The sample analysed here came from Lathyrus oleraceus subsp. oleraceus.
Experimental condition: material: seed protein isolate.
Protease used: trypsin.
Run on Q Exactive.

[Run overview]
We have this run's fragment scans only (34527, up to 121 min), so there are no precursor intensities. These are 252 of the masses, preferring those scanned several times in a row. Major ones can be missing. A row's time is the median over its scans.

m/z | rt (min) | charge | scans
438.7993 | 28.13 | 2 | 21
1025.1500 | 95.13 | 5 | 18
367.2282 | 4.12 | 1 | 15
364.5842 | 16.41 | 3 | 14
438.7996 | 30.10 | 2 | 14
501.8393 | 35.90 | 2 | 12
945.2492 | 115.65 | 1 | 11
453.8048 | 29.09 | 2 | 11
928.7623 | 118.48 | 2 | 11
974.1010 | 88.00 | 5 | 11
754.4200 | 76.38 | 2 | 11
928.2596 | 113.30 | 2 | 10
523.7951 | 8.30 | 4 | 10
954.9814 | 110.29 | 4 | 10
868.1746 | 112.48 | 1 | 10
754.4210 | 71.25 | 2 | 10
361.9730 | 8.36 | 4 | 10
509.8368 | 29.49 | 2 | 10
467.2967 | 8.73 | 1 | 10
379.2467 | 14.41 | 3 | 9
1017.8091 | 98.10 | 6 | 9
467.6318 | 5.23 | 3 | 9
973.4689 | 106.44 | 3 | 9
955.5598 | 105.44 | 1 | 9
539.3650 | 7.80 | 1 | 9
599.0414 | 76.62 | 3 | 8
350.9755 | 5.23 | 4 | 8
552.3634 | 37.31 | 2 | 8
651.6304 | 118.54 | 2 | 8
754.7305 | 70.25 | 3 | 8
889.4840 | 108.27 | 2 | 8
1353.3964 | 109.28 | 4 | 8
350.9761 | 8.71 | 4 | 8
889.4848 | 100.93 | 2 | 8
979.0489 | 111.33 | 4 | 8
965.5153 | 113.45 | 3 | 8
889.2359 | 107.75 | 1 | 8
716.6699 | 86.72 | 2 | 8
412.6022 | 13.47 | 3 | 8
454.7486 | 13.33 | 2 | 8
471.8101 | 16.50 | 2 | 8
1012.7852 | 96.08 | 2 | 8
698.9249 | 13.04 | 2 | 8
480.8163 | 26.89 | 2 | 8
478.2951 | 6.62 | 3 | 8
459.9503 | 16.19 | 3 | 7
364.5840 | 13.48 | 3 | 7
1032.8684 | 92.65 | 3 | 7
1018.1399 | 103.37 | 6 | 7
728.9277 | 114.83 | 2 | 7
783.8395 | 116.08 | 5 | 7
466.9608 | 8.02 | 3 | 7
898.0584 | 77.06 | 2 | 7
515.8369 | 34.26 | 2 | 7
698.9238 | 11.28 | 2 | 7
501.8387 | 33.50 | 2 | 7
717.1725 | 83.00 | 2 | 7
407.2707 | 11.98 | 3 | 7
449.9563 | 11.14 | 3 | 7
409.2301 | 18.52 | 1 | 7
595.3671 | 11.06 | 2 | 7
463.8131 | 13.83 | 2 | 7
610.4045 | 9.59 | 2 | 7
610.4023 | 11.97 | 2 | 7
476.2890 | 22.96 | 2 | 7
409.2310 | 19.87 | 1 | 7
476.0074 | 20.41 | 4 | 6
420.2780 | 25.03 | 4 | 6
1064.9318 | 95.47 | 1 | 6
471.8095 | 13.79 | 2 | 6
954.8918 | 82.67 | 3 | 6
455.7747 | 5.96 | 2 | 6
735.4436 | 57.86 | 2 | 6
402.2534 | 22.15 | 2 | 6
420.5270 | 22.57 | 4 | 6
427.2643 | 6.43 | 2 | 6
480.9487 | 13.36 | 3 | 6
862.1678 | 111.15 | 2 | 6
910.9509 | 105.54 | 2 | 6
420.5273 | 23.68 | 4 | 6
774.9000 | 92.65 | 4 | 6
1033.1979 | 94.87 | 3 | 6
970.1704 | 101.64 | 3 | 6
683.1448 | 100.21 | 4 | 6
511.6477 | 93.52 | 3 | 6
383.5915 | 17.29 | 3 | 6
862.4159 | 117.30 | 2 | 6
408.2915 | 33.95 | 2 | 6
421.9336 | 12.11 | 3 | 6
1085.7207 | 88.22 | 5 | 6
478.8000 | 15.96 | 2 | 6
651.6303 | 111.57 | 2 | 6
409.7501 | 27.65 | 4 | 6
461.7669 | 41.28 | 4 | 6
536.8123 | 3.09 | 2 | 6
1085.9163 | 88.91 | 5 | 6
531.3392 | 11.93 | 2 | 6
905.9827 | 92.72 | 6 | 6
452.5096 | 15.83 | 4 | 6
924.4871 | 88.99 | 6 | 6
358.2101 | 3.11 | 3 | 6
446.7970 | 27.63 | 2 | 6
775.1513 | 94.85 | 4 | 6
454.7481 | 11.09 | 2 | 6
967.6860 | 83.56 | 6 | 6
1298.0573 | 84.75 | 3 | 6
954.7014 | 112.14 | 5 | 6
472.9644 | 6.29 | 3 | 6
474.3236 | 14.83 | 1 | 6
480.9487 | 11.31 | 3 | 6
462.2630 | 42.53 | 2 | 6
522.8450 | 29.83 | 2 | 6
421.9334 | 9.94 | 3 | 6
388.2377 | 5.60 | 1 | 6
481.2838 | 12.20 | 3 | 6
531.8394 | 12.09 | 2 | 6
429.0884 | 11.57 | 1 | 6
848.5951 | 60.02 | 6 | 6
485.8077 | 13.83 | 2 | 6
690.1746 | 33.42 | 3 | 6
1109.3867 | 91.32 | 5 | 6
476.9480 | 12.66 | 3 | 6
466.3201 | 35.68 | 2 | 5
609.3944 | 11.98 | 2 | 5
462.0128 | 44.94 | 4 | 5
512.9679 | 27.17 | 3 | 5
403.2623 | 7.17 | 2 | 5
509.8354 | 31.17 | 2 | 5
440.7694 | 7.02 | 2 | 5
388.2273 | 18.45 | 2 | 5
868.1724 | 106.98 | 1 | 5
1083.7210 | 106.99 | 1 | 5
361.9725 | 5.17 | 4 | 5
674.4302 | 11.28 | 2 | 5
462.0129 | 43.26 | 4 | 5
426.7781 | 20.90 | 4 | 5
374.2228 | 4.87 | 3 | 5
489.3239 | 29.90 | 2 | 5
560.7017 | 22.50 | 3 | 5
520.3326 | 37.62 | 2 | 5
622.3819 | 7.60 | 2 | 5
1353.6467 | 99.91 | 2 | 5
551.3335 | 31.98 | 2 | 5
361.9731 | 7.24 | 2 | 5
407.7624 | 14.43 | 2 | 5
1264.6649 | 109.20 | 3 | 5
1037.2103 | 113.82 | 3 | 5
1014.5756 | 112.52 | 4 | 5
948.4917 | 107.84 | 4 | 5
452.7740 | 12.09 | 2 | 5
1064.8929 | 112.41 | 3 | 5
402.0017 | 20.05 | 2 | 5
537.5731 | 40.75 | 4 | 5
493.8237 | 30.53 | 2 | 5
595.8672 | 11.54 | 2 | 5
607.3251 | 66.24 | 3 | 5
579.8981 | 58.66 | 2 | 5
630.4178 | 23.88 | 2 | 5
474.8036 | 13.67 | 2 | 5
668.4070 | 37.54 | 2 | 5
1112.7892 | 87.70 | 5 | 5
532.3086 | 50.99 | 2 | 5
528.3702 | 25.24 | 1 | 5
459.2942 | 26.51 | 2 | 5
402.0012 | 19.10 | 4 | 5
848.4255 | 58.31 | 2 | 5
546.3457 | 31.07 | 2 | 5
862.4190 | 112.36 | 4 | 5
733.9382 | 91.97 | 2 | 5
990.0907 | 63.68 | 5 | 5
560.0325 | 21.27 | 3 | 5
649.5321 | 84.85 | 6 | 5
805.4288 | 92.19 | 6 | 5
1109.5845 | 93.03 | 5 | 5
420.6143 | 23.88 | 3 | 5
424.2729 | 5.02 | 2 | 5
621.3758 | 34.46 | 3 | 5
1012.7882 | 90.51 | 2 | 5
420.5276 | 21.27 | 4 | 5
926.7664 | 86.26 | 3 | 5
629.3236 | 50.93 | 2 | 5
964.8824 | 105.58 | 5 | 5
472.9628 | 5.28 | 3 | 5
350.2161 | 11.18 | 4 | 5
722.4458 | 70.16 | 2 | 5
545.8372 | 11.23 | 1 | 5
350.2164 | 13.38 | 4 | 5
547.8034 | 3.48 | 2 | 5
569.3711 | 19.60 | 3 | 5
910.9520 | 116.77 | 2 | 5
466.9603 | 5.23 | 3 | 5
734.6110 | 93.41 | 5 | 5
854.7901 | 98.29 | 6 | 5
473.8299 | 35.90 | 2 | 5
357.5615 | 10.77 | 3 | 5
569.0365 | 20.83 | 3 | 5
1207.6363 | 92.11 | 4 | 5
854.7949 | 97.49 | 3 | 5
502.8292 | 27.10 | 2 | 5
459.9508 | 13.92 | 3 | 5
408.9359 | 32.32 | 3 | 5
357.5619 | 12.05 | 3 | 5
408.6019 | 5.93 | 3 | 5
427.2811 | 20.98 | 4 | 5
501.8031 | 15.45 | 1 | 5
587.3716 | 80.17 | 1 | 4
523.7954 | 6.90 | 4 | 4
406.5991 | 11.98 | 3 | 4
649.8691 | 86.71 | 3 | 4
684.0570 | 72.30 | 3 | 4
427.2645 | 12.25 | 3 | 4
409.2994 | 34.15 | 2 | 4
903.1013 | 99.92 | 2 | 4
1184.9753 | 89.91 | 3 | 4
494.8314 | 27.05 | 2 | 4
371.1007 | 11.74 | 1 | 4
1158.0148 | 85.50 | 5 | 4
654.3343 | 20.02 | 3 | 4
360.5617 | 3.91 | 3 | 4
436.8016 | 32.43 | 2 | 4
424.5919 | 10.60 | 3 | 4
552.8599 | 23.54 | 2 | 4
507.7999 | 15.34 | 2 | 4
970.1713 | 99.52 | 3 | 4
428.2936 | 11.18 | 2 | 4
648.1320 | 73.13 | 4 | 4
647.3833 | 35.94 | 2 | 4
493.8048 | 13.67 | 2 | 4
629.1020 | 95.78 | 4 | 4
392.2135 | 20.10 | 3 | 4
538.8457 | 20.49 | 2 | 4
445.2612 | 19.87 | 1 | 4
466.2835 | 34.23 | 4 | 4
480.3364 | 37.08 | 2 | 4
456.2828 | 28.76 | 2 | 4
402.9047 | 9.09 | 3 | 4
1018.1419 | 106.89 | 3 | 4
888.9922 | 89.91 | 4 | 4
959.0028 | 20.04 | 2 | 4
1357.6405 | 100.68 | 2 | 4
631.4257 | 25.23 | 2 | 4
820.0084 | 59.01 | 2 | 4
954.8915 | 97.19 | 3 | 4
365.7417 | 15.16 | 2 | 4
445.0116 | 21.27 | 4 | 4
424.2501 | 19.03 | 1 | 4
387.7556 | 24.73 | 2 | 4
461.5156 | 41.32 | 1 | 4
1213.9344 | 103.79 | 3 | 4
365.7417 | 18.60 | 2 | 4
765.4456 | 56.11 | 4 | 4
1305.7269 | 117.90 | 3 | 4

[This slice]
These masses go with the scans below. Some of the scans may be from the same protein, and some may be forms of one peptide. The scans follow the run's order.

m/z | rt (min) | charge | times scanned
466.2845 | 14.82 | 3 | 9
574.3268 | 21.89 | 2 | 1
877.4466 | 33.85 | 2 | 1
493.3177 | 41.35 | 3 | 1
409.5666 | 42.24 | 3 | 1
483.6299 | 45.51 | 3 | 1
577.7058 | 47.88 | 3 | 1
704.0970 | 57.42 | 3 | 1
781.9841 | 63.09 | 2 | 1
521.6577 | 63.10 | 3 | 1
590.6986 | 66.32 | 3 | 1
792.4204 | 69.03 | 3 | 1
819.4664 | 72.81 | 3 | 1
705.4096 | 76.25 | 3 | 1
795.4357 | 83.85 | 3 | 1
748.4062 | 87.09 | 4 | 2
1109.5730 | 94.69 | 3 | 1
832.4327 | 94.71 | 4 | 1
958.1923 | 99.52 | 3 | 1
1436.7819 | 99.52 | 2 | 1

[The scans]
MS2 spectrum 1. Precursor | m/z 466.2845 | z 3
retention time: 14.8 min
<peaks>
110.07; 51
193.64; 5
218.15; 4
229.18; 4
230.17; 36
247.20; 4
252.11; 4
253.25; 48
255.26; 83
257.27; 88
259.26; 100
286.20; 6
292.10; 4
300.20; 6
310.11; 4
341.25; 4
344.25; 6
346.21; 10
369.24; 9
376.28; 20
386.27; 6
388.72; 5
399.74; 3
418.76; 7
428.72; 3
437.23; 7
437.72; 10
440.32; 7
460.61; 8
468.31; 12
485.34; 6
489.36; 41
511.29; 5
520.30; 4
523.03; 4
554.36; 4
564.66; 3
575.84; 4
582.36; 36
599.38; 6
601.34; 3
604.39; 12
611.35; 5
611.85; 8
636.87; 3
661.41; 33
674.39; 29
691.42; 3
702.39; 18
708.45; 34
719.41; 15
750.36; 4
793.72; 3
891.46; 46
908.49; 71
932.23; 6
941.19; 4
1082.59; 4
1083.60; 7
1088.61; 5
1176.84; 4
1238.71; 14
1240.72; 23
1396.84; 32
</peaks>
Candidate sequences:
1. [TMT6plex]-RVNHGDLK[TMT6plex]: 0.99
Protein: Dehydrin (KIW84_011009, A0A9D4YMF5)
Fragment matches:
| m/z | ion |
|---|---|
| 110.07 | immonium H |
| 193.64 | b1²⁺ |
| 230.17 | intact tag |
| 300.20 | b3²⁺ |
| 310.11 | HGD internal |
| 376.28 | y1 |
| 386.27 | b1 |
| 388.72 | b5-NH3²⁺ |
| 399.74 | y5²⁺ |
| 460.61 | p-NH3³⁺ |
| 468.31 | b2-NH3 |
| 485.34 | b2 |
| 489.36 | y2 |
| 511.29 | b7²⁺ |
| 582.36 | b3-NH3 |
| 599.38 | b3 |
| 604.39 | y3 |
| 661.41 | y4 |
| 719.41 | b4-NH3 |
| 891.46 | b6-NH3 |
| 908.49 | b6 |
| 1396.84 | p |

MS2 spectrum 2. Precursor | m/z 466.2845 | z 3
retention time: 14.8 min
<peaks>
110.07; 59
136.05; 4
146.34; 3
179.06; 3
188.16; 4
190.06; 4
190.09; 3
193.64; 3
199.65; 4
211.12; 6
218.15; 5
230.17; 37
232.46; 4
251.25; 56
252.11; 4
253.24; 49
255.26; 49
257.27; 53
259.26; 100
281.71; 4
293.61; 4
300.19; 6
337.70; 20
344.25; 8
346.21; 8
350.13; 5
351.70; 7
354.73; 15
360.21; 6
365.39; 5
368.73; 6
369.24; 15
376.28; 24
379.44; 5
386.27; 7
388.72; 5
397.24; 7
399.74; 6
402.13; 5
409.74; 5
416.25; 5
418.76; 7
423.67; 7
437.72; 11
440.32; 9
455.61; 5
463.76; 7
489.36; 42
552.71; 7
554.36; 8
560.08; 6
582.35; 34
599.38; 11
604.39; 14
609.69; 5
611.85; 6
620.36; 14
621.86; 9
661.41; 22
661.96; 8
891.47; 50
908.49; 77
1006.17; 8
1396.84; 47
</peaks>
Same precursor as scan 1 and at about the same time. The peaks in common include scan 1's b3, b3²⁺, b6, y1, y2, y3, y4 and y5²⁺.
Candidate sequences:
1. [TMT6plex]-RVNHGDLK[TMT6plex]: 0.99
Protein: Dehydrin (KIW84_011009, A0A9D4YMF5)
Fragment matches:
| m/z | ion |
|---|---|
| 110.07 | immonium H |
| 193.64 | b1²⁺ |
| 230.17 | intact tag |
| 300.19 | b3²⁺ |
| 360.21 | b4-NH3²⁺ |
| 368.73 | b4²⁺ |
| 376.28 | y1 |
| 386.27 | b1 |
| 388.72 | b5-NH3²⁺ |
| 397.24 | b5²⁺ |
| 399.74 | y5²⁺ |
| 489.36 | y2 |
| 582.35 | b3-NH3 |
| 599.38 | b3 |
| 604.39 | y3 |
| 661.41 | y4 |
| 891.47 | b6-NH3 |
| 908.49 | b6 |
| 1396.84 | p |

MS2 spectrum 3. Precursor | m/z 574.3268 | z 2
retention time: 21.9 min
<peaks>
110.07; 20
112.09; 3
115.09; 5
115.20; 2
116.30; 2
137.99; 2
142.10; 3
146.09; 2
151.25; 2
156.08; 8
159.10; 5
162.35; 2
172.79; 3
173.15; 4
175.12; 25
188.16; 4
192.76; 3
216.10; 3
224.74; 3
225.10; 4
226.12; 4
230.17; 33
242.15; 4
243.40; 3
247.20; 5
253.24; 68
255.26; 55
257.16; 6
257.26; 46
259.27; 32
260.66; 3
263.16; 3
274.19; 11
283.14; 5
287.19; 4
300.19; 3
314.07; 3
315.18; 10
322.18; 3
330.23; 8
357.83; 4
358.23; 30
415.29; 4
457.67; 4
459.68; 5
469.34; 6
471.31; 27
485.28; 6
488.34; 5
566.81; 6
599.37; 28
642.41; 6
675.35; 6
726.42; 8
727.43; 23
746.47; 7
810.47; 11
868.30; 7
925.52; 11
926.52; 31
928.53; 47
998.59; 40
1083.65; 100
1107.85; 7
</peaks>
Candidate sequences:
1. [TMT6plex]-QIQQM[Oxidation]VR: 0.98
Protein: V-type proton ATPase subunit E1 (KIW84_025396, A0A9D5B8X4)
Fragment matches:
| m/z | ion |
|---|---|
| 112.09 | immonium R-NH3 |
| 175.12 | y1 |
| 230.17 | intact tag |
| 257.16 | y2-NH3 |
| 274.19 | y2 |
| 330.23 | a1 |
| 358.23 | b1 |
| 471.31 | b2 |
| 485.28 | y4-CH4SO |
| 599.37 | b3 |
| 726.42 | y6-CH4SO |
| 727.43 | b4 |
| 810.47 | b5-CH4SO |

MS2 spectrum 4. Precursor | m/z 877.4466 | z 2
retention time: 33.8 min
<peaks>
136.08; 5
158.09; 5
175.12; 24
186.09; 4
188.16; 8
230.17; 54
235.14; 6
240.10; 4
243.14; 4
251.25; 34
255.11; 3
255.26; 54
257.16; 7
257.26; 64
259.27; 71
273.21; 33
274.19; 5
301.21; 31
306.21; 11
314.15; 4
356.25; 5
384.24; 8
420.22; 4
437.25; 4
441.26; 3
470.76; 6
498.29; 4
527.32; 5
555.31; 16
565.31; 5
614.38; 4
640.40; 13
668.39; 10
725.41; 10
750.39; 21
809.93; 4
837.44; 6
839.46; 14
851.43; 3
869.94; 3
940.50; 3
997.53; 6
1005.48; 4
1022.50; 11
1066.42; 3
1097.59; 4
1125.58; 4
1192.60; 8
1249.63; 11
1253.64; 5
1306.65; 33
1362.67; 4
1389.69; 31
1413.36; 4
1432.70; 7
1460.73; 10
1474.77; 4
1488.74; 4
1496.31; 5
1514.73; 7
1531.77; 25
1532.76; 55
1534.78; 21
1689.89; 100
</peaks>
Candidate sequences:
1. [TMT6plex]-AM[Oxidation]GGGIGNTGQQYVR: 0.99
Protein: Dehydrin (KIW84_011009, A0A9D4YMF5)
Fragment matches:
| m/z | ion |
|---|---|
| 136.08 | immonium Y |
| 158.09 | y1-NH3 |
| 175.12 | y1 |
| 230.17 | intact tag |
| 257.16 | y2-NH3 |
| 273.21 | a1 |
| 274.19 | y2 |
| 301.21 | b1 |
| 314.15 | GQQ internal |
| 384.24 | b2-CH4SO |
| 420.22 | y3-NH3 |
| 437.25 | y3 |
| 441.26 | b3-CH4SO |
| 498.29 | b4-CH4SO |
| 555.31 | b5-CH4SO |
| 565.31 | y4 |
| 668.39 | b6-CH4SO |
| 725.41 | b7-CH4SO |
| 750.39 | y6 |
| 839.46 | b8-CH4SO |
| 851.43 | y7 |
| 940.50 | b9-CH4SO |
| 997.53 | b10-CH4SO |
| 1005.48 | y9-NH3 |
| 1022.50 | y9 |
| 1125.58 | b11-CH4SO |
| 1192.60 | y11 |
| 1249.63 | y12 |
| 1253.64 | b12-CH4SO |
| 1306.65 | y13 |
| 1389.69 | y14-CH4SO |

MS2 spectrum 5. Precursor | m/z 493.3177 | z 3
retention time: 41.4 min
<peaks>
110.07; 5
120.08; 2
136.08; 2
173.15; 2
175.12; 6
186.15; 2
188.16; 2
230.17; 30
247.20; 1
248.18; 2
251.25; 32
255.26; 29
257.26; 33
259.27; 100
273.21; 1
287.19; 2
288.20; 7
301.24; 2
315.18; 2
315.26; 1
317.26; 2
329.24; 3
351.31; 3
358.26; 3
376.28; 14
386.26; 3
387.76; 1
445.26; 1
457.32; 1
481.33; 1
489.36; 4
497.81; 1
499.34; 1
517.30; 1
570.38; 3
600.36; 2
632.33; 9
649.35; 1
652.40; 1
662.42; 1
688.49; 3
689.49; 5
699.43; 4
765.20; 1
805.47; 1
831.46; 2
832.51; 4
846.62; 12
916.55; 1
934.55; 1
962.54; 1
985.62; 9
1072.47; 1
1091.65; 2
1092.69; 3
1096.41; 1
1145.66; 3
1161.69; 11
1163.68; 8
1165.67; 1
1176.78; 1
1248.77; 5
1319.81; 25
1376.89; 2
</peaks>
Candidate sequences:
1. [TMT6plex]-GVMDK[TMT6plex]IK[TMT6plex]: 0.90
Protein: Dehydrin (KIW84_011009, A0A9D4YMF5) (or a close relative)
Fragment matches:
| m/z | ion |
|---|---|
| 230.17 | intact tag |
| 287.19 | b1 |
| 358.26 | a2 |
| 376.28 | y1 |
| 386.26 | b2 |
| 481.33 | y4²⁺ |
| 489.36 | y2 |
| 517.30 | b3 |
| 632.33 | b4 |
| 846.62 | y3 |
| 1092.69 | y5 |

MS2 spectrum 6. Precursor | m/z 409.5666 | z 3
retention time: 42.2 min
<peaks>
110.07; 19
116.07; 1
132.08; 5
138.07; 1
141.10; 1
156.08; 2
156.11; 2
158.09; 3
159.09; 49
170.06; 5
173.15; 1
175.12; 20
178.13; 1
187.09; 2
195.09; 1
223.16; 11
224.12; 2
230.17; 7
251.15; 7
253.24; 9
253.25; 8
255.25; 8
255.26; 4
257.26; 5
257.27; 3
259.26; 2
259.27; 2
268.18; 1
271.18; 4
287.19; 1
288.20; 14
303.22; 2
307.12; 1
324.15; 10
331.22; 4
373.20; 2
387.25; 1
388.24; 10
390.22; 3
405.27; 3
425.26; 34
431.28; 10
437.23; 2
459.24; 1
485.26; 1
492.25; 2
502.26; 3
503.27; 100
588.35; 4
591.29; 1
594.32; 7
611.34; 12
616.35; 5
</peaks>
Candidate sequences:
1. [TMT6plex]-TGDIWHIR: 0.99
Protein: isoamylase (KIW84_051671, A0A9D4WN97)
Fragment matches:
| m/z | ion |
|---|---|
| 110.07 | immonium H |
| 158.09 | y1-NH3 |
| 159.09 | immonium W |
| 175.12 | y1 |
| 223.16 | HI-CO internal |
| 230.17 | intact tag |
| 251.15 | HI internal |
| 271.18 | y2-NH3 |
| 288.20 | y2 |
| 303.22 | a1 |
| 324.15 | WH internal |
| 331.22 | b1 |
| 388.24 | b2 |
| 425.26 | y3 |
| 437.23 | IWH internal |
| 485.26 | b3-H2O |
| 503.27 | b3 |
| 588.35 | a4 |
| 594.32 | y4-NH3 |
| 611.34 | y4 |
| 616.35 | b4 |

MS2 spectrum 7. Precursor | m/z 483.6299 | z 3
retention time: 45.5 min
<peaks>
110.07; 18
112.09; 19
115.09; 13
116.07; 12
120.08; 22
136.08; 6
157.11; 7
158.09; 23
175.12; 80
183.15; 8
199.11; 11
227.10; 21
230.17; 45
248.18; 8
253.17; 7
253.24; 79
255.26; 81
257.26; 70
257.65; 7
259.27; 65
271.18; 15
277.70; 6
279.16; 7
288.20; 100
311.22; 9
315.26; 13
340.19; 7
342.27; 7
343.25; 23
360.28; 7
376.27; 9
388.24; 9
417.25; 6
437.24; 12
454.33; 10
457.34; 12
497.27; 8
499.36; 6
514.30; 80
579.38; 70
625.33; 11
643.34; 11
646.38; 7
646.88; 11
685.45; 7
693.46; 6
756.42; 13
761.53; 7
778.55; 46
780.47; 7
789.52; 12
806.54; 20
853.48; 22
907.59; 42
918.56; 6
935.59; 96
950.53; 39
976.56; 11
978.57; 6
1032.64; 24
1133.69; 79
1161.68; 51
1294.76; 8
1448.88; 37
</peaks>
Candidate sequences:
1. [TMT6plex]-LRDYSIAIIR: 0.30
Protein: Carbamoyl phosphate synthase arginine-specific large chain, chloroplastic (KIW84_057661, A0A9D5AP59), if the peptide is right
Fragment matches:
| m/z | ion |
|---|---|
| 112.09 | immonium R-NH3 |
| 136.08 | immonium Y |
| 157.11 | y1-H2O |
| 158.09 | y1-NH3 |
| 175.12 | y1 |
| 230.17 | intact tag |
| 271.18 | y2-NH3 |
| 288.20 | y2 |
| 315.26 | a1 |
| 343.25 | b1 |
| 499.36 | b2 |
| 950.53 | y8 |
| 1133.69 | a8 |
| 1161.68 | b8 |
| 1448.88 | p |

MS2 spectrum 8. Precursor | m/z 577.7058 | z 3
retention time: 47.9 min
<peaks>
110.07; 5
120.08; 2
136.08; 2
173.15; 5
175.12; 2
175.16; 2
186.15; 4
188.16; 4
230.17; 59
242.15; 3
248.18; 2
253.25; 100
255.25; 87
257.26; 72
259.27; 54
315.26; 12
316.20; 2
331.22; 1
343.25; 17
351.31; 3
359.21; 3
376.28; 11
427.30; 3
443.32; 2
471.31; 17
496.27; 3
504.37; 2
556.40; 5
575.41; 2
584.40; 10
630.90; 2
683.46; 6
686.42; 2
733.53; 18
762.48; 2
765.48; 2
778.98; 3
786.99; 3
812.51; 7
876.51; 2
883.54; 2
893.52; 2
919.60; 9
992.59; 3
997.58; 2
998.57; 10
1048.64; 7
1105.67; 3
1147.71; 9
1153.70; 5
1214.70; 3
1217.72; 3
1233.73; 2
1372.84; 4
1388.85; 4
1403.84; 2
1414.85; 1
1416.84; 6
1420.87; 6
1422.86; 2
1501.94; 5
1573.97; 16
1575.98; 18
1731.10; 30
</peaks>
Candidate sequences:
1. [TMT6plex]-LQLVEADK[TMT6plex]K[TMT6plex]: 0.99
Protein: V-type proton ATPase subunit E1 (KIW84_025396, A0A9D5B8X4)
Fragment matches:
| m/z | ion |
|---|---|
| 230.17 | intact tag |
| 315.26 | a1 |
| 343.25 | b1 |
| 376.28 | y1 |
| 443.32 | a2 |
| 471.31 | b2 |
| 556.40 | a3 |
| 584.40 | b3 |
| 630.90 | y7²⁺ |
| 683.46 | b4 |
| 686.42 | y8-NH3²⁺ |
| 733.53 | y2 |
| 812.51 | b5 |
| 883.54 | b6 |
| 919.60 | y4 |
| 998.57 | b7 |
| 1048.64 | y5 |
| 1147.71 | y6 |
| 1388.85 | y8 |
| 1731.10 | p |

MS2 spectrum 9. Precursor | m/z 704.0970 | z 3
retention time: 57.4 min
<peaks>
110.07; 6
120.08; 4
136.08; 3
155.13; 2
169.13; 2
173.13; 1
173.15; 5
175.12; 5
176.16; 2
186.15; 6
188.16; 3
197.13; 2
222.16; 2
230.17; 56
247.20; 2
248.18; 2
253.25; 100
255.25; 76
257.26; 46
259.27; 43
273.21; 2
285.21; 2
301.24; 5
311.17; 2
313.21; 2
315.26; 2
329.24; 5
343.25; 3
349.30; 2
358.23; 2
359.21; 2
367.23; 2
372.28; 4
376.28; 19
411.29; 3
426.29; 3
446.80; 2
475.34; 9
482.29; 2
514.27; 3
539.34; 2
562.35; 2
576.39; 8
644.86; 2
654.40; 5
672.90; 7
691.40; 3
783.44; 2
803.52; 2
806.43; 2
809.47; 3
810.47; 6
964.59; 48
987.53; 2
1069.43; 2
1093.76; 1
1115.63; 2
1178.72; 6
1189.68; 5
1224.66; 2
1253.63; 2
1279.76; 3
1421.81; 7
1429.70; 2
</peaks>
Candidate sequences:
1. [TMT6plex]-VK[TMT6plex]YDLTENLTVK[TMT6plex]: 0.99
Protein: Uncharacterized protein (KIW84_070198, A0A9D4VFM4)
Fragment matches:
| m/z | ion |
|---|---|
| 136.08 | immonium Y |
| 230.17 | intact tag |
| 301.24 | a1 |
| 329.24 | b1 |
| 376.28 | y1 |
| 475.34 | y2 |
| 539.34 | b5²⁺ |
| 576.39 | y3 |
| 803.52 | y5 |
| 809.47 | b10-H2O²⁺ |
| 964.59 | b4 |
| 1178.72 | b6 |
| 1421.81 | b8 |

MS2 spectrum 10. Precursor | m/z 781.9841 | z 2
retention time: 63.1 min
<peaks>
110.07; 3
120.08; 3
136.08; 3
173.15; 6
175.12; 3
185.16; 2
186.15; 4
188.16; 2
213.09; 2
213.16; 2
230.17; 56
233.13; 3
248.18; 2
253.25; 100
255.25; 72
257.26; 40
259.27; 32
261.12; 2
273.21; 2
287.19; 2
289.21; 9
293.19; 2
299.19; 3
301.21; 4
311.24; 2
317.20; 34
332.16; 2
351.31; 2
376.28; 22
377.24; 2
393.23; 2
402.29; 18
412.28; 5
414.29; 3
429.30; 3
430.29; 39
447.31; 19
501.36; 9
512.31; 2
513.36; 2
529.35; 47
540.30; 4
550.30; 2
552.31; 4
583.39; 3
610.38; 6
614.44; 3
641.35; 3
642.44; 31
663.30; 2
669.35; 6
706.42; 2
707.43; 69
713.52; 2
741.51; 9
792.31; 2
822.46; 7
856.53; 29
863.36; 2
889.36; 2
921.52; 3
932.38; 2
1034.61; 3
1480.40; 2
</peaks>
Candidate sequences:
1. [TMT6plex]-SIVLVDPYAK[TMT6plex]: 0.99
Protein: isoamylase (KIW84_051671, A0A9D4WN97)
Fragment matches:
| m/z | ion |
|---|---|
| 136.08 | immonium Y |
| 185.16 | IV-CO internal |
| 213.09 | DP internal |
| 213.16 | IV internal |
| 230.17 | intact tag |
| 233.13 | PY-CO internal |
| 261.12 | PY internal |
| 289.21 | a1 |
| 317.20 | b1 |
| 332.16 | PYA internal |
| 376.28 | y1 |
| 402.29 | a2 |
| 412.28 | b2-H2O |
| 429.30 | y2-H2O |
| 430.29 | b2 |
| 447.31 | y2 |
| 501.36 | a3 |
| 529.35 | b3 |
| 610.38 | y3 |
| 614.44 | a4 |
| 642.44 | b4 |
| 707.43 | y4 |
| 713.52 | a5 |
| 741.51 | b5 |
| 822.46 | y5 |
| 856.53 | b6 |
| 921.52 | y6 |
| 1034.61 | y7 |

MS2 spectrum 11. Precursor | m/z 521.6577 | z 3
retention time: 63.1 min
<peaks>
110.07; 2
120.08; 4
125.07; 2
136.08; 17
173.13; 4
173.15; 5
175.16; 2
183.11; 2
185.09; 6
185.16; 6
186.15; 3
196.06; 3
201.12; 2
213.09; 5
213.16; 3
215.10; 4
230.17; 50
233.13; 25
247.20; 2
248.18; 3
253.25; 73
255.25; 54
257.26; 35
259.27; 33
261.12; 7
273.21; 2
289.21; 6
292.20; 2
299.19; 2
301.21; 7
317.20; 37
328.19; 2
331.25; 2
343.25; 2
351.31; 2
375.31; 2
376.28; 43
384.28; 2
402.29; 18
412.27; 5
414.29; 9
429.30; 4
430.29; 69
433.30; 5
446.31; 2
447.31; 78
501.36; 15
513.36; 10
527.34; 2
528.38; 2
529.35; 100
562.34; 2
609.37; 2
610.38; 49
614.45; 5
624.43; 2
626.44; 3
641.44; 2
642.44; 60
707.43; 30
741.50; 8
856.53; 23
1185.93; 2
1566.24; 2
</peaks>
The same neutral mass as scan 10, in a different charge state and at about the same time. Recurring here: scan 10's b3, b4, b5, b6, y1, y2, y3 and y4.
Candidate sequences:
1. [TMT6plex]-SIVLVDPYAK[TMT6plex]: 0.99
Protein: isoamylase (KIW84_051671, A0A9D4WN97)
Fragment matches:
| m/z | ion |
|---|---|
| 136.08 | immonium Y |
| 185.09 | DP-CO internal |
| 185.16 | IV-CO internal |
| 213.09 | DP internal |
| 213.16 | IV internal |
| 215.10 | VD internal |
| 230.17 | intact tag |
| 233.13 | PY-CO internal |
| 261.12 | PY internal |
| 289.21 | a1 |
| 317.20 | b1 |
| 328.19 | LVD internal |
| 376.28 | y1 |
| 402.29 | a2 |
| 412.27 | b2-H2O |
| 429.30 | y2-H2O |
| 430.29 | b2 |
| 447.31 | y2 |
| 501.36 | a3 |
| 529.35 | b3 |
| 610.38 | y3 |
| 614.45 | a4 |
| 624.43 | b4-H2O |
| 642.44 | b4 |
| 707.43 | y4 |
| 741.50 | b5 |
| 856.53 | b6 |

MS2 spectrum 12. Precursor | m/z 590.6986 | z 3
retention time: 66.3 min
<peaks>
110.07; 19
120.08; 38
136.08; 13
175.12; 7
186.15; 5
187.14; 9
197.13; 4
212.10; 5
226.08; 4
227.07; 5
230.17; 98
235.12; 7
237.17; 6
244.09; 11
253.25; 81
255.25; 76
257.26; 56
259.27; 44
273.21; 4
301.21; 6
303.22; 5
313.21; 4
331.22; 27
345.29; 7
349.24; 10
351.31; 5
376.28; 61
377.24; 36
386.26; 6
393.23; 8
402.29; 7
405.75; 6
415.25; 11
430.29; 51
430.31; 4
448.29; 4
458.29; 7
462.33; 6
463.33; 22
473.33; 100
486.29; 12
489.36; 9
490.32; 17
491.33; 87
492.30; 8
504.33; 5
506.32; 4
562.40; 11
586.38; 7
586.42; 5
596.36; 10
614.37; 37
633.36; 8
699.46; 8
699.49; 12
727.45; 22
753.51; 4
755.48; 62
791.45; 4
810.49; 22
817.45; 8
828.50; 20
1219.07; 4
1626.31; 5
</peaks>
Candidate sequences:
1. [TMT6plex]-TVPSLTLQDIPK[TMT6plex]: 0.99
Protein: Peptidase M16C associated domain-containing protein (KIW84_046508, A0A9D4XR61)
Fragment matches:
| m/z | ion |
|---|---|
| 230.17 | intact tag |
| 237.17 | y2²⁺ |
| 303.22 | a1 |
| 331.22 | b1 |
| 376.28 | y1 |
| 402.29 | a2 |
| 415.25 | y5²⁺ |
| 430.29 | b2 |
| 473.33 | y2 |
| 586.38 | a4 |
| 586.42 | y3 |
| 596.36 | b4-H2O |
| 614.37 | b4 |
| 699.46 | a5 |
| 727.45 | b5 |
| 810.49 | b6-H2O |
| 828.50 | b6 |

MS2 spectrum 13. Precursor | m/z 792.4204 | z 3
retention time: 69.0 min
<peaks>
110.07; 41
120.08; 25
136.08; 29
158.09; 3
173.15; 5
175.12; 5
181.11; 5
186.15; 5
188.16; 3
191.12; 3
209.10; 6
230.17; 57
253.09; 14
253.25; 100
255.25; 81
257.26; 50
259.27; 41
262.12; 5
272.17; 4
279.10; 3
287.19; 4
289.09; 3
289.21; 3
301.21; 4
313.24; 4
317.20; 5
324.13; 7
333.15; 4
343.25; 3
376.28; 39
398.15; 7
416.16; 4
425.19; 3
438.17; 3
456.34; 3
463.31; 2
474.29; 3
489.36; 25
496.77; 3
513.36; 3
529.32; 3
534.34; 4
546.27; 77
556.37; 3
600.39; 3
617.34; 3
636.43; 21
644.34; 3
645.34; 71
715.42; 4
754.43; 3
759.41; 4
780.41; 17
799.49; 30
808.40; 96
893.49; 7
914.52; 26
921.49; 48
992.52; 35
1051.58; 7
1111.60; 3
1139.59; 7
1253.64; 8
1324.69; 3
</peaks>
Candidate sequences:
1. [TMT6plex]-SGGDVYLAFNAHDYFLK[TMT6plex]: 0.99
Protein: isoamylase (KIW84_051671, A0A9D4WN97)
Fragment matches:
| m/z | ion |
|---|---|
| 110.07 | immonium H |
| 120.08 | immonium F |
| 136.08 | immonium Y |
| 181.11 | AH-CO internal |
| 209.10 | AH internal |
| 230.17 | intact tag |
| 253.09 | HD internal |
| 262.12 | FN internal |
| 279.10 | DY internal |
| 289.21 | a1 |
| 317.20 | b1 |
| 324.13 | AHD internal |
| 333.15 | AFN internal |
| 376.28 | y1 |
| 416.16 | HDY internal |
| 438.17 | NAHD internal |
| 489.36 | y2 |
| 546.27 | b4 |
| 617.34 | a5 |
| 636.43 | y3 |
| 645.34 | b5 |
| 780.41 | a6 |
| 799.49 | y4 |
| 808.40 | b6 |
| 893.49 | a7 |
| 914.52 | y5 |
| 921.49 | b7 |
| 992.52 | b8 |
| 1051.58 | y6 |
| 1111.60 | a9 |
| 1139.59 | b9 |
| 1253.64 | b10 |

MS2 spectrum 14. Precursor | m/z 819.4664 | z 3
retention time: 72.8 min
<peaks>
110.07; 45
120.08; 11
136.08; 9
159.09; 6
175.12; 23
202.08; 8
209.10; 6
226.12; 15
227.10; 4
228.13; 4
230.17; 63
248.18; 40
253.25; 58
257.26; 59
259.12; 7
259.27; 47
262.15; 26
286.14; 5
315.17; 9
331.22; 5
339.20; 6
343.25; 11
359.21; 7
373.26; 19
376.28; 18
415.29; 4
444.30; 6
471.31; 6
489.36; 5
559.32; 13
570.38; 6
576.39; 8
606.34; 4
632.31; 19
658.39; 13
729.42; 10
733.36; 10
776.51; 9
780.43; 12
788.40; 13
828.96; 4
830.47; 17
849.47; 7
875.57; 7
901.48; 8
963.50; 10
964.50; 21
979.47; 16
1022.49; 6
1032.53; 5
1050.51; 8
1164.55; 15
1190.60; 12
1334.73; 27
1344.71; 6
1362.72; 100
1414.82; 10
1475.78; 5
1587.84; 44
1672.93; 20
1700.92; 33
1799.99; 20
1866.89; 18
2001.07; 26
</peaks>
Candidate sequences:
1. [TMT6plex]-QTFLEDPELAHAVSLSLK[TMT6plex]: 0.90
Protein: UBX domain-containing protein (KIW84_042067, A0A9D5AS47)
Fragment matches:
| m/z | ion |
|---|---|
| 110.07 | immonium H |
| 120.08 | immonium F |
| 230.17 | intact tag |
| 376.28 | y1 |
| 489.36 | y2 |
| 576.39 | y3 |
| 606.34 | b3 |
| 776.51 | y5 |
| 875.57 | y6 |
| 963.50 | b6 |

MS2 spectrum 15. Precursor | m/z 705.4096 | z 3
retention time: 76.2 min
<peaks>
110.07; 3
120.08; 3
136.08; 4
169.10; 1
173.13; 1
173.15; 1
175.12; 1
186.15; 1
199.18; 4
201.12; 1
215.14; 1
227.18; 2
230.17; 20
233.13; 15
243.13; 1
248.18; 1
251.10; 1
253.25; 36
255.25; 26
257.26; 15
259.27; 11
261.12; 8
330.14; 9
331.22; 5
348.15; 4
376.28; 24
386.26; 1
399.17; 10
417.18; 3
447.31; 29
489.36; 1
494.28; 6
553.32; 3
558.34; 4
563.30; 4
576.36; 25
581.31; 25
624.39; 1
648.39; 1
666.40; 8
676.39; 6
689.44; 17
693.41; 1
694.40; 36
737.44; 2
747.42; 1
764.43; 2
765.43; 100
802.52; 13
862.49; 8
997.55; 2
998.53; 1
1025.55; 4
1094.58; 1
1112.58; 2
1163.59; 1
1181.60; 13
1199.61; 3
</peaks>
Candidate sequences:
1. [TMT6plex]-TYSIAPYSSILLEAK[TMT6plex]: 0.99
Protein: isoamylase (KIW84_051671, A0A9D4WN97)
Fragment matches:
| m/z | ion |
|---|---|
| 136.08 | immonium Y |
| 169.10 | AP internal |
| 173.13 | SI-CO internal |
| 199.18 | IL-CO internal |
| 201.12 | SI internal |
| 215.14 | LE-CO internal |
| 227.18 | IL internal |
| 230.17 | intact tag |
| 233.13 | PY-CO internal |
| 243.13 | LE internal |
| 251.10 | YS internal |
| 261.12 | PY internal |
| 330.14 | PYS-H2O internal |
| 331.22 | b1 |
| 348.15 | PYS internal |
| 376.28 | y1 |
| 447.31 | y2 |
| 494.28 | b2 |
| 553.32 | a3 |
| 558.34 | y3-H2O |
| 563.30 | b3-H2O |
| 576.36 | y3 |
| 581.31 | b3 |
| 666.40 | a4 |
| 676.39 | b4-H2O |
| 689.44 | y4 |
| 694.40 | b4 |
| 737.44 | a5 |
| 747.42 | b5-H2O |
| 765.43 | b5 |
| 802.52 | y5 |
| 862.49 | b6 |
| 997.55 | a7 |
| 1025.55 | b7 |
| 1094.58 | b8-H2O |
| 1112.58 | b8 |
| 1181.60 | b9-H2O |
| 1199.61 | b9 |

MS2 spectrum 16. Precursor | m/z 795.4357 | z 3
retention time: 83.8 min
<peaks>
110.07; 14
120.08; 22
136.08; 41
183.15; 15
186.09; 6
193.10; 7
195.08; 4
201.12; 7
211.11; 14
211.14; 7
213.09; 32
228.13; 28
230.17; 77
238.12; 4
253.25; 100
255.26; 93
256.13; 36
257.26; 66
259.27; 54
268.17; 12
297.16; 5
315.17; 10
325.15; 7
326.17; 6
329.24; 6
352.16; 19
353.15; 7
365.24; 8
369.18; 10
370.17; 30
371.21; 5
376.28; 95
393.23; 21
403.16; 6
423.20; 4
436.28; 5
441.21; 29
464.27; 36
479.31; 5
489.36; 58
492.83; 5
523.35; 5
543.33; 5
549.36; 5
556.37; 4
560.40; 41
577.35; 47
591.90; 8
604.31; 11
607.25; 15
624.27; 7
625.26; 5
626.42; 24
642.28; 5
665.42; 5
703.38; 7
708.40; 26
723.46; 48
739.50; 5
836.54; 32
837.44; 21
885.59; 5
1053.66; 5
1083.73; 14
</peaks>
Candidate sequences:
1. [TMT6plex]-STGEVMGIDPLYNIAFAK[TMT6plex]: 0.25
Protein: Carbamoyl phosphate synthase arginine-specific large chain, chloroplastic (KIW84_057661, A0A9D5AP59), if the peptide is right
Fragment matches:
| m/z | ion |
|---|---|
| 120.08 | immonium F |
| 136.08 | immonium Y |
| 230.17 | intact tag |
| 376.28 | y1 |
| 577.35 | y3-NH3 |
| 604.31 | b4 |
| 665.42 | y4 |
| 703.38 | b5 |
Further peaks fit a co-eluting peptide: [TMT6plex]-YALMEM[Oxidation]GYDSPDLPIGMVTNLHLK[TMT6plex]/4 at m/z 796.41, with b2 464.27, y2 489.36, y3 626.42, b4 708.40, y4 739.50, b5 837.44, y7 1053.66

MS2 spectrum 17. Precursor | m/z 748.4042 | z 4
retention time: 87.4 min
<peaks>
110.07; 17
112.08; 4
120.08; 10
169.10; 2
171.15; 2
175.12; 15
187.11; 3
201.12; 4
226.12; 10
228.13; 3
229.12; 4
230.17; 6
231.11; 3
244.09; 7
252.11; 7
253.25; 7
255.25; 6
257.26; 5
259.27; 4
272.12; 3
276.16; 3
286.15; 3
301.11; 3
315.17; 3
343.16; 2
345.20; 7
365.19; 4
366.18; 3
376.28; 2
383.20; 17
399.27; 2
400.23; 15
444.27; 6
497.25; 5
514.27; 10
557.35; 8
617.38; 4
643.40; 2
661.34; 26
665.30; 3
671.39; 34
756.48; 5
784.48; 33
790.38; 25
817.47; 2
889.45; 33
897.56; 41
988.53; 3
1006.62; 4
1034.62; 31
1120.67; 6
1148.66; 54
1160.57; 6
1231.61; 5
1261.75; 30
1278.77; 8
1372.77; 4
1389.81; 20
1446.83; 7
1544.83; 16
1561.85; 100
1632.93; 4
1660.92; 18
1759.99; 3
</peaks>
Candidate sequences:
1. [TMT6plex]-DVLNILHNLQGDVVAGDVVEFNPQR: 0.99
Protein: arginase (KIW84_076429, A0A9D4VY69)
Fragment matches:
| m/z | ion |
|---|---|
| 110.07 | immonium H |
| 120.08 | immonium F |
| 175.12 | y1 |
| 201.12 | VE-CO internal |
| 226.12 | PQ internal |
| 228.13 | LN internal |
| 229.12 | VE internal |
| 230.17 | intact tag |
| 244.09 | AGD internal |
| 252.11 | HN internal |
| 272.12 | GDV internal |
| 286.15 | y2-NH3 |
| 301.11 | QGD internal |
| 343.16 | VAGD internal |
| 345.20 | b1 |
| 365.19 | LHN internal |
| 383.20 | y3-NH3 |
| 400.23 | y3 |
| 444.27 | b2 |
| 497.25 | y4-NH3 |
| 514.27 | y4 |
| 557.35 | b3 |
| 643.40 | a4 |
| 661.34 | y5 |
| 671.39 | b4 |
| 756.48 | a5 |
| 784.48 | b5 |
| 790.38 | y6 |
| 889.45 | y7 |
| 897.56 | b6 |
| 988.53 | y8 |
| 1006.62 | a7 |
| 1034.62 | b7 |
| 1120.67 | a8 |
| 1148.66 | b8 |
| 1160.57 | y10 |
| 1231.61 | y11 |
| 1261.75 | b9 |
| 1372.77 | b10-NH3 |
| 1389.81 | b10 |
| 1446.83 | b11 |
| 1544.83 | b12-NH3 |
| 1561.85 | b12 |
| 1632.93 | a13 |
| 1660.92 | b13 |
| 1759.99 | b14 |

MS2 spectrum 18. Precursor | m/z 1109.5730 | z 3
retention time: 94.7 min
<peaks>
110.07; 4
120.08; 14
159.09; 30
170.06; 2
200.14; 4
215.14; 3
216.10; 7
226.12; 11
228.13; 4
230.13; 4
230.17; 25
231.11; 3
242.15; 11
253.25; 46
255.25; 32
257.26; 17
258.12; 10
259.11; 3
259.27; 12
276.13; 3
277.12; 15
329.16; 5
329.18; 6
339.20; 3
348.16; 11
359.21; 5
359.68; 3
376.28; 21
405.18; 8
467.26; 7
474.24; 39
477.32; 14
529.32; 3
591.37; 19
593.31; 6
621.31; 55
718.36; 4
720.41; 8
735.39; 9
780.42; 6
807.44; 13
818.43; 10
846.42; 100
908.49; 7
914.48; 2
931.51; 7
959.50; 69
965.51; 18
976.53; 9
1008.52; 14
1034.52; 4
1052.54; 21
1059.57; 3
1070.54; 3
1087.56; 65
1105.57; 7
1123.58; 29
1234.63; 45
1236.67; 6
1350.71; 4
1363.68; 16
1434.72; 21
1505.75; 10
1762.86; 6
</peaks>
Candidate sequences:
1. [TMT6plex]-EDFPQLQFEAAWALTNIASGTSENTK[TMT6plex]: 0.99
Protein: Importin subunit alpha (KIW84_014366, A0A9D5BN01)
Fragment matches:
| m/z | ion |
|---|---|
| 120.08 | immonium F |
| 159.09 | immonium W |
| 200.14 | NI-CO internal |
| 215.14 | LT internal |
| 216.10 | TN internal |
| 226.12 | PQ internal |
| 228.13 | NI internal |
| 230.13 | AW-CO internal |
| 230.17 | intact tag |
| 242.15 | QL internal |
| 258.12 | AW internal |
| 259.11 | FE-H2O internal |
| 276.13 | QF internal |
| 277.12 | FE internal |
| 329.16 | AAW internal |
| 329.18 | LTN internal |
| 339.20 | PQL internal |
| 348.16 | FEA internal |
| 359.21 | b1 |
| 376.28 | y1 |
| 405.18 | QFE internal |
| 467.26 | PQLQ internal |
| 474.24 | b2 |
| 477.32 | y2 |
| 591.37 | y3 |
| 593.31 | a3 |
| 621.31 | b3 |
| 718.36 | b4 |
| 720.41 | y4 |
| 807.44 | y5 |
| 818.43 | a5 |
| 846.42 | b5 |
| 908.49 | y6 |
| 931.51 | a6 |
| 959.50 | b6 |
| 965.51 | y7 |
| 1034.52 | y8-H2O |
| 1052.54 | y8 |
| 1059.57 | a7 |
| 1070.54 | b7-NH3 |
| 1087.56 | b7 |
| 1105.57 | y9-H2O |
| 1123.58 | y9 |
| 1234.63 | b8 |
| 1236.67 | y10 |
| 1350.71 | y11 |
| 1363.68 | b9 |
| 1434.72 | b10 |
| 1505.75 | b11 |
| 1762.86 | b13 |

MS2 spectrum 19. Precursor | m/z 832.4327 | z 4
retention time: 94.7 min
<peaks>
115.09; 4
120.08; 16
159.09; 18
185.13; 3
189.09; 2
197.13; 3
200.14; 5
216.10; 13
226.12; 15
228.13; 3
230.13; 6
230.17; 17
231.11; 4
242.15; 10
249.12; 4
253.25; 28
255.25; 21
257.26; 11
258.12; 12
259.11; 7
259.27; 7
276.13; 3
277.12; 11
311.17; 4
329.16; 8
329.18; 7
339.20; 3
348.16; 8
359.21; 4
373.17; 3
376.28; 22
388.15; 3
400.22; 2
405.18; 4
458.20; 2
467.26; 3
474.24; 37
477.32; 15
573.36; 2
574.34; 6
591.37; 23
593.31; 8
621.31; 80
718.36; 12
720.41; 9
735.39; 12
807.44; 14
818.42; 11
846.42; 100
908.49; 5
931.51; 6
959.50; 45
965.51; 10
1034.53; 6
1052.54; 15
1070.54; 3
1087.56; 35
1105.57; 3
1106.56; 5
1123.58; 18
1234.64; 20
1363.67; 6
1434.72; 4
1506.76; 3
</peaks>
The same neutral mass as scan 18, at another charge and at about the same time. Shared peaks include scan 18's y2, y3, y4, y5, y6, y7, y8 and y9.
Candidate sequences:
1. [TMT6plex]-EDFPQLQFEAAWALTNIASGTSENTK[TMT6plex]: 0.99
Protein: Importin subunit alpha (KIW84_014366, A0A9D5BN01)
Fragment matches:
| m/z | ion |
|---|---|
| 120.08 | immonium F |
| 159.09 | immonium W |
| 185.13 | AL internal |
| 189.09 | TS internal |
| 200.14 | NI-CO internal |
| 216.10 | TN internal |
| 226.12 | PQ internal |
| 228.13 | NI internal |
| 230.13 | AW-CO internal |
| 230.17 | intact tag |
| 242.15 | QL internal |
| 249.12 | FE-CO internal |
| 258.12 | AW internal |
| 259.11 | FE-H2O internal |
| 276.13 | QF internal |
| 277.12 | FE internal |
| 311.17 | LTN-H2O internal |
| 329.16 | AAW internal |
| 329.18 | LTN internal |
| 339.20 | PQL internal |
| 348.16 | FEA internal |
| 359.21 | b1 |
| 376.28 | y1 |
| 400.22 | ALTN internal |
| 405.18 | QFE internal |
| 458.20 | EAAW internal |
| 467.26 | PQLQ internal |
| 474.24 | b2 |
| 477.32 | y2 |
| 573.36 | y3-H2O |
| 574.34 | y3-NH3 |
| 591.37 | y3 |
| 593.31 | a3 |
| 621.31 | b3 |
| 718.36 | b4 |
| 720.41 | y4 |
| 807.44 | y5 |
| 818.42 | a5 |
| 846.42 | b5 |
| 908.49 | y6 |
| 931.51 | a6 |
| 959.50 | b6 |
| 965.51 | y7 |
| 1034.53 | y8-H2O |
| 1052.54 | y8 |
| 1070.54 | b7-NH3 |
| 1087.56 | b7 |
| 1105.57 | y9-H2O |
| 1106.56 | y9-NH3 |
| 1123.58 | y9 |
| 1234.64 | b8 |
| 1363.67 | b9 |
| 1434.72 | b10 |

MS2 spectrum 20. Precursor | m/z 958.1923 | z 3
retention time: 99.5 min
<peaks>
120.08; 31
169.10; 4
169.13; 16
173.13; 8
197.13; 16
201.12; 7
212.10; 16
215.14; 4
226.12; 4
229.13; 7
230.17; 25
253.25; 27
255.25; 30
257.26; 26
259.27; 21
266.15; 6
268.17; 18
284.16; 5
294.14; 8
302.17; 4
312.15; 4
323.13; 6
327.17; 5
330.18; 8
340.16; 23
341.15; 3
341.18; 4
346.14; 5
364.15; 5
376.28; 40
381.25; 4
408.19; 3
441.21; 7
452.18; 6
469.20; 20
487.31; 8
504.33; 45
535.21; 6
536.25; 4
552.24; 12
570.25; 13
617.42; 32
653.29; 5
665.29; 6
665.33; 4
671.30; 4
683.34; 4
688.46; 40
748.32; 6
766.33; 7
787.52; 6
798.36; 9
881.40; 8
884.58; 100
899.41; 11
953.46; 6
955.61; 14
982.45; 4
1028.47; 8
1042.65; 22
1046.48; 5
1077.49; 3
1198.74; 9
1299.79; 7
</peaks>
Candidate sequences:
1. [Acetyl]-ATPNQETIDTFISITGVSAPVALQK[TMT6plex]: 0.90
Protein: UBX domain-containing protein (KIW84_042067, A0A9D5AS47)
Fragment matches:
| m/z | ion |
|---|---|
| 120.08 | immonium F |
| 169.10 | AP internal |
| 169.13 | PV-CO internal |
| 173.13 | IS-CO internal |
| 197.13 | PV internal |
| 201.12 | IS internal |
| 212.10 | PN internal |
| 215.14 | TI internal |
| 230.17 | intact tag |
| 268.17 | APV internal |
| 284.16 | a3 |
| 294.14 | b3-H2O |
| 302.17 | SIT internal |
| 312.15 | b3 |
| 340.16 | PNQ internal |
| 346.14 | DTF-H2O internal |
| 364.15 | DTF internal |
| 376.28 | y1 |
| 381.25 | PVAL internal |
| 408.19 | b4-H2O |
| 441.21 | TPNQ internal |
| 469.20 | PNQE internal |
| 487.31 | y2-NH3 |
| 504.33 | y2 |
| 536.25 | b5-H2O |
| 570.25 | PNQET internal |
| 617.42 | y3 |
| 665.29 | b6-H2O |
| 683.34 | PNQETI internal |
| 688.46 | y4 |
| 766.33 | b7-H2O |
| 787.52 | y5 |
| 884.58 | y6 |
| 955.61 | y7 |
| 1042.65 | y8 |
| 1198.74 | y10 |
| 1299.79 | y11 |

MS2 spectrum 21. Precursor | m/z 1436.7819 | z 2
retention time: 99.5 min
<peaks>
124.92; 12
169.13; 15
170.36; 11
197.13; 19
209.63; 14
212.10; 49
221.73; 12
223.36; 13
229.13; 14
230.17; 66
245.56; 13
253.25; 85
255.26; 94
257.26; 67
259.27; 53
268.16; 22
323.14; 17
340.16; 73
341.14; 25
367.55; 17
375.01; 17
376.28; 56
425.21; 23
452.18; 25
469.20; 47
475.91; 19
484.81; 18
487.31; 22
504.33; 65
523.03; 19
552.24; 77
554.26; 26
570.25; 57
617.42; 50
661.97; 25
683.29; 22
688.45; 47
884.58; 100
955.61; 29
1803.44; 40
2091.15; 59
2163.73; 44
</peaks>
Same neutral mass as scan 20, at another charge and at about the same time. Shared peaks include scan 20's y1, y2, y3, y4, y6 and y7.
Candidate sequences:
1. [Acetyl]-ATPNQETIDTFISITGVSAPVALQK[TMT6plex]: 0.90
Protein: UBX domain-containing protein (KIW84_042067, A0A9D5AS47)
Fragment matches:
| m/z | ion |
|---|---|
| 230.17 | intact tag |
| 268.16 | APV internal |
| 340.16 | PNQ internal |
| 376.28 | y1 |
| 469.20 | PNQE internal |
| 487.31 | y2-NH3 |
| 504.33 | y2 |
| 554.26 | b5 |
| 570.25 | PNQET internal |
| 617.42 | y3 |
| 688.45 | y4 |
| 884.58 | y6 |
| 955.61 | y7 |

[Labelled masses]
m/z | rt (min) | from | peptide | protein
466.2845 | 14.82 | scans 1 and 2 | [TMT6plex]-RVNHGDLK[TMT6plex] | Dehydrin (A0A9D4YMF5)
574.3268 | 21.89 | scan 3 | [TMT6plex]-QIQQM[Oxidation]VR | V-type proton ATPase subunit E1 (A0A9D5B8X4)
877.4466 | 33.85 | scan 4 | [TMT6plex]-AM[Oxidation]GGGIGNTGQQYVR | Dehydrin (A0A9D4YMF5)
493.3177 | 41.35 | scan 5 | [TMT6plex]-GVMDK[TMT6plex]IK[TMT6plex] | Dehydrin (A0A9D4YMF5) (or a close relative)
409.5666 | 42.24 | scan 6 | [TMT6plex]-TGDIWHIR | isoamylase (A0A9D4WN97)
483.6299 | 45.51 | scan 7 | [TMT6plex]-LRDYSIAIIR (only a guess) | Carbamoyl phosphate synthase arginine-specific large chain, chloroplastic (A0A9D5AP59), if the peptide is right
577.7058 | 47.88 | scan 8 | [TMT6plex]-LQLVEADK[TMT6plex]K[TMT6plex] | V-type proton ATPase subunit E1 (A0A9D5B8X4)
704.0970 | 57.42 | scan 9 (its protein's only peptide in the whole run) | [TMT6plex]-VK[TMT6plex]YDLTENLTVK[TMT6plex] | Uncharacterized protein (A0A9D4VFM4) (rests on one peptide)
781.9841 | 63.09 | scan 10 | [TMT6plex]-SIVLVDPYAK[TMT6plex] | isoamylase (A0A9D4WN97)
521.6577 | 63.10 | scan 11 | [TMT6plex]-SIVLVDPYAK[TMT6plex] | isoamylase (A0A9D4WN97)
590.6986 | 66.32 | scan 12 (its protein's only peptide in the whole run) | [TMT6plex]-TVPSLTLQDIPK[TMT6plex] | Peptidase M16C associated domain-containing protein (A0A9D4XR61) (rests on one peptide)
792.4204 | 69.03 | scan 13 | [TMT6plex]-SGGDVYLAFNAHDYFLK[TMT6plex] | isoamylase (A0A9D4WN97)
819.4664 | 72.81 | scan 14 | [TMT6plex]-QTFLEDPELAHAVSLSLK[TMT6plex] | UBX domain-containing protein (A0A9D5AS47)
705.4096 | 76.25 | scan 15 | [TMT6plex]-TYSIAPYSSILLEAK[TMT6plex] | isoamylase (A0A9D4WN97)
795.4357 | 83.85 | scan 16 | [TMT6plex]-STGEVMGIDPLYNIAFAK[TMT6plex] (only a guess) | Carbamoyl phosphate synthase arginine-specific large chain, chloroplastic (A0A9D5AP59), if the peptide is right
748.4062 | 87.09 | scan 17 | [TMT6plex]-DVLNILHNLQGDVVAGDVVEFNPQR | arginase (A0A9D4VY69)
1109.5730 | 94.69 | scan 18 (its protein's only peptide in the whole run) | [TMT6plex]-EDFPQLQFEAAWALTNIASGTSENTK[TMT6plex] | Importin subunit alpha (A0A9D5BN01) (rests on one peptide)
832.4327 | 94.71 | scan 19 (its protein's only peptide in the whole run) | [TMT6plex]-EDFPQLQFEAAWALTNIASGTSENTK[TMT6plex] | Importin subunit alpha (A0A9D5BN01) (rests on one peptide)
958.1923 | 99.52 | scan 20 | [Acetyl]-ATPNQETIDTFISITGVSAPVALQK[TMT6plex] | UBX domain-containing protein (A0A9D5AS47)
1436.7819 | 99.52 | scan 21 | [Acetyl]-ATPNQETIDTFISITGVSAPVALQK[TMT6plex] | UBX domain-containing protein (A0A9D5AS47)

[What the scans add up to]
- Scans 1, 2, 4 and 5: 3 peptides of Dehydrin (KIW84_011009, A0A9D4YMF5). These scans cover residues 124-130, 208-215 and 243-257 of its 324 residues. 1 of the peptides could also come from a close relative.
- Scans 3 and 8: 2 peptides of V-type proton ATPase subunit E1 (KIW84_025396, A0A9D5B8X4). These scans cover residues 62-68 and 94-102 of its 283 residues.
- Scans 6, 10, 11, 13 and 15: 4 peptides of isoamylase (KIW84_051671, A0A9D4WN97). These scans cover residues 166-173, 203-212, 717-733 and 770-784 of its 785 residues.
- Scans 14, 20 and 21: 2 peptides of UBX domain-containing protein (KIW84_042067, A0A9D5AS47). These scans cover residues 2-26 and 241-258 of its 584 residues.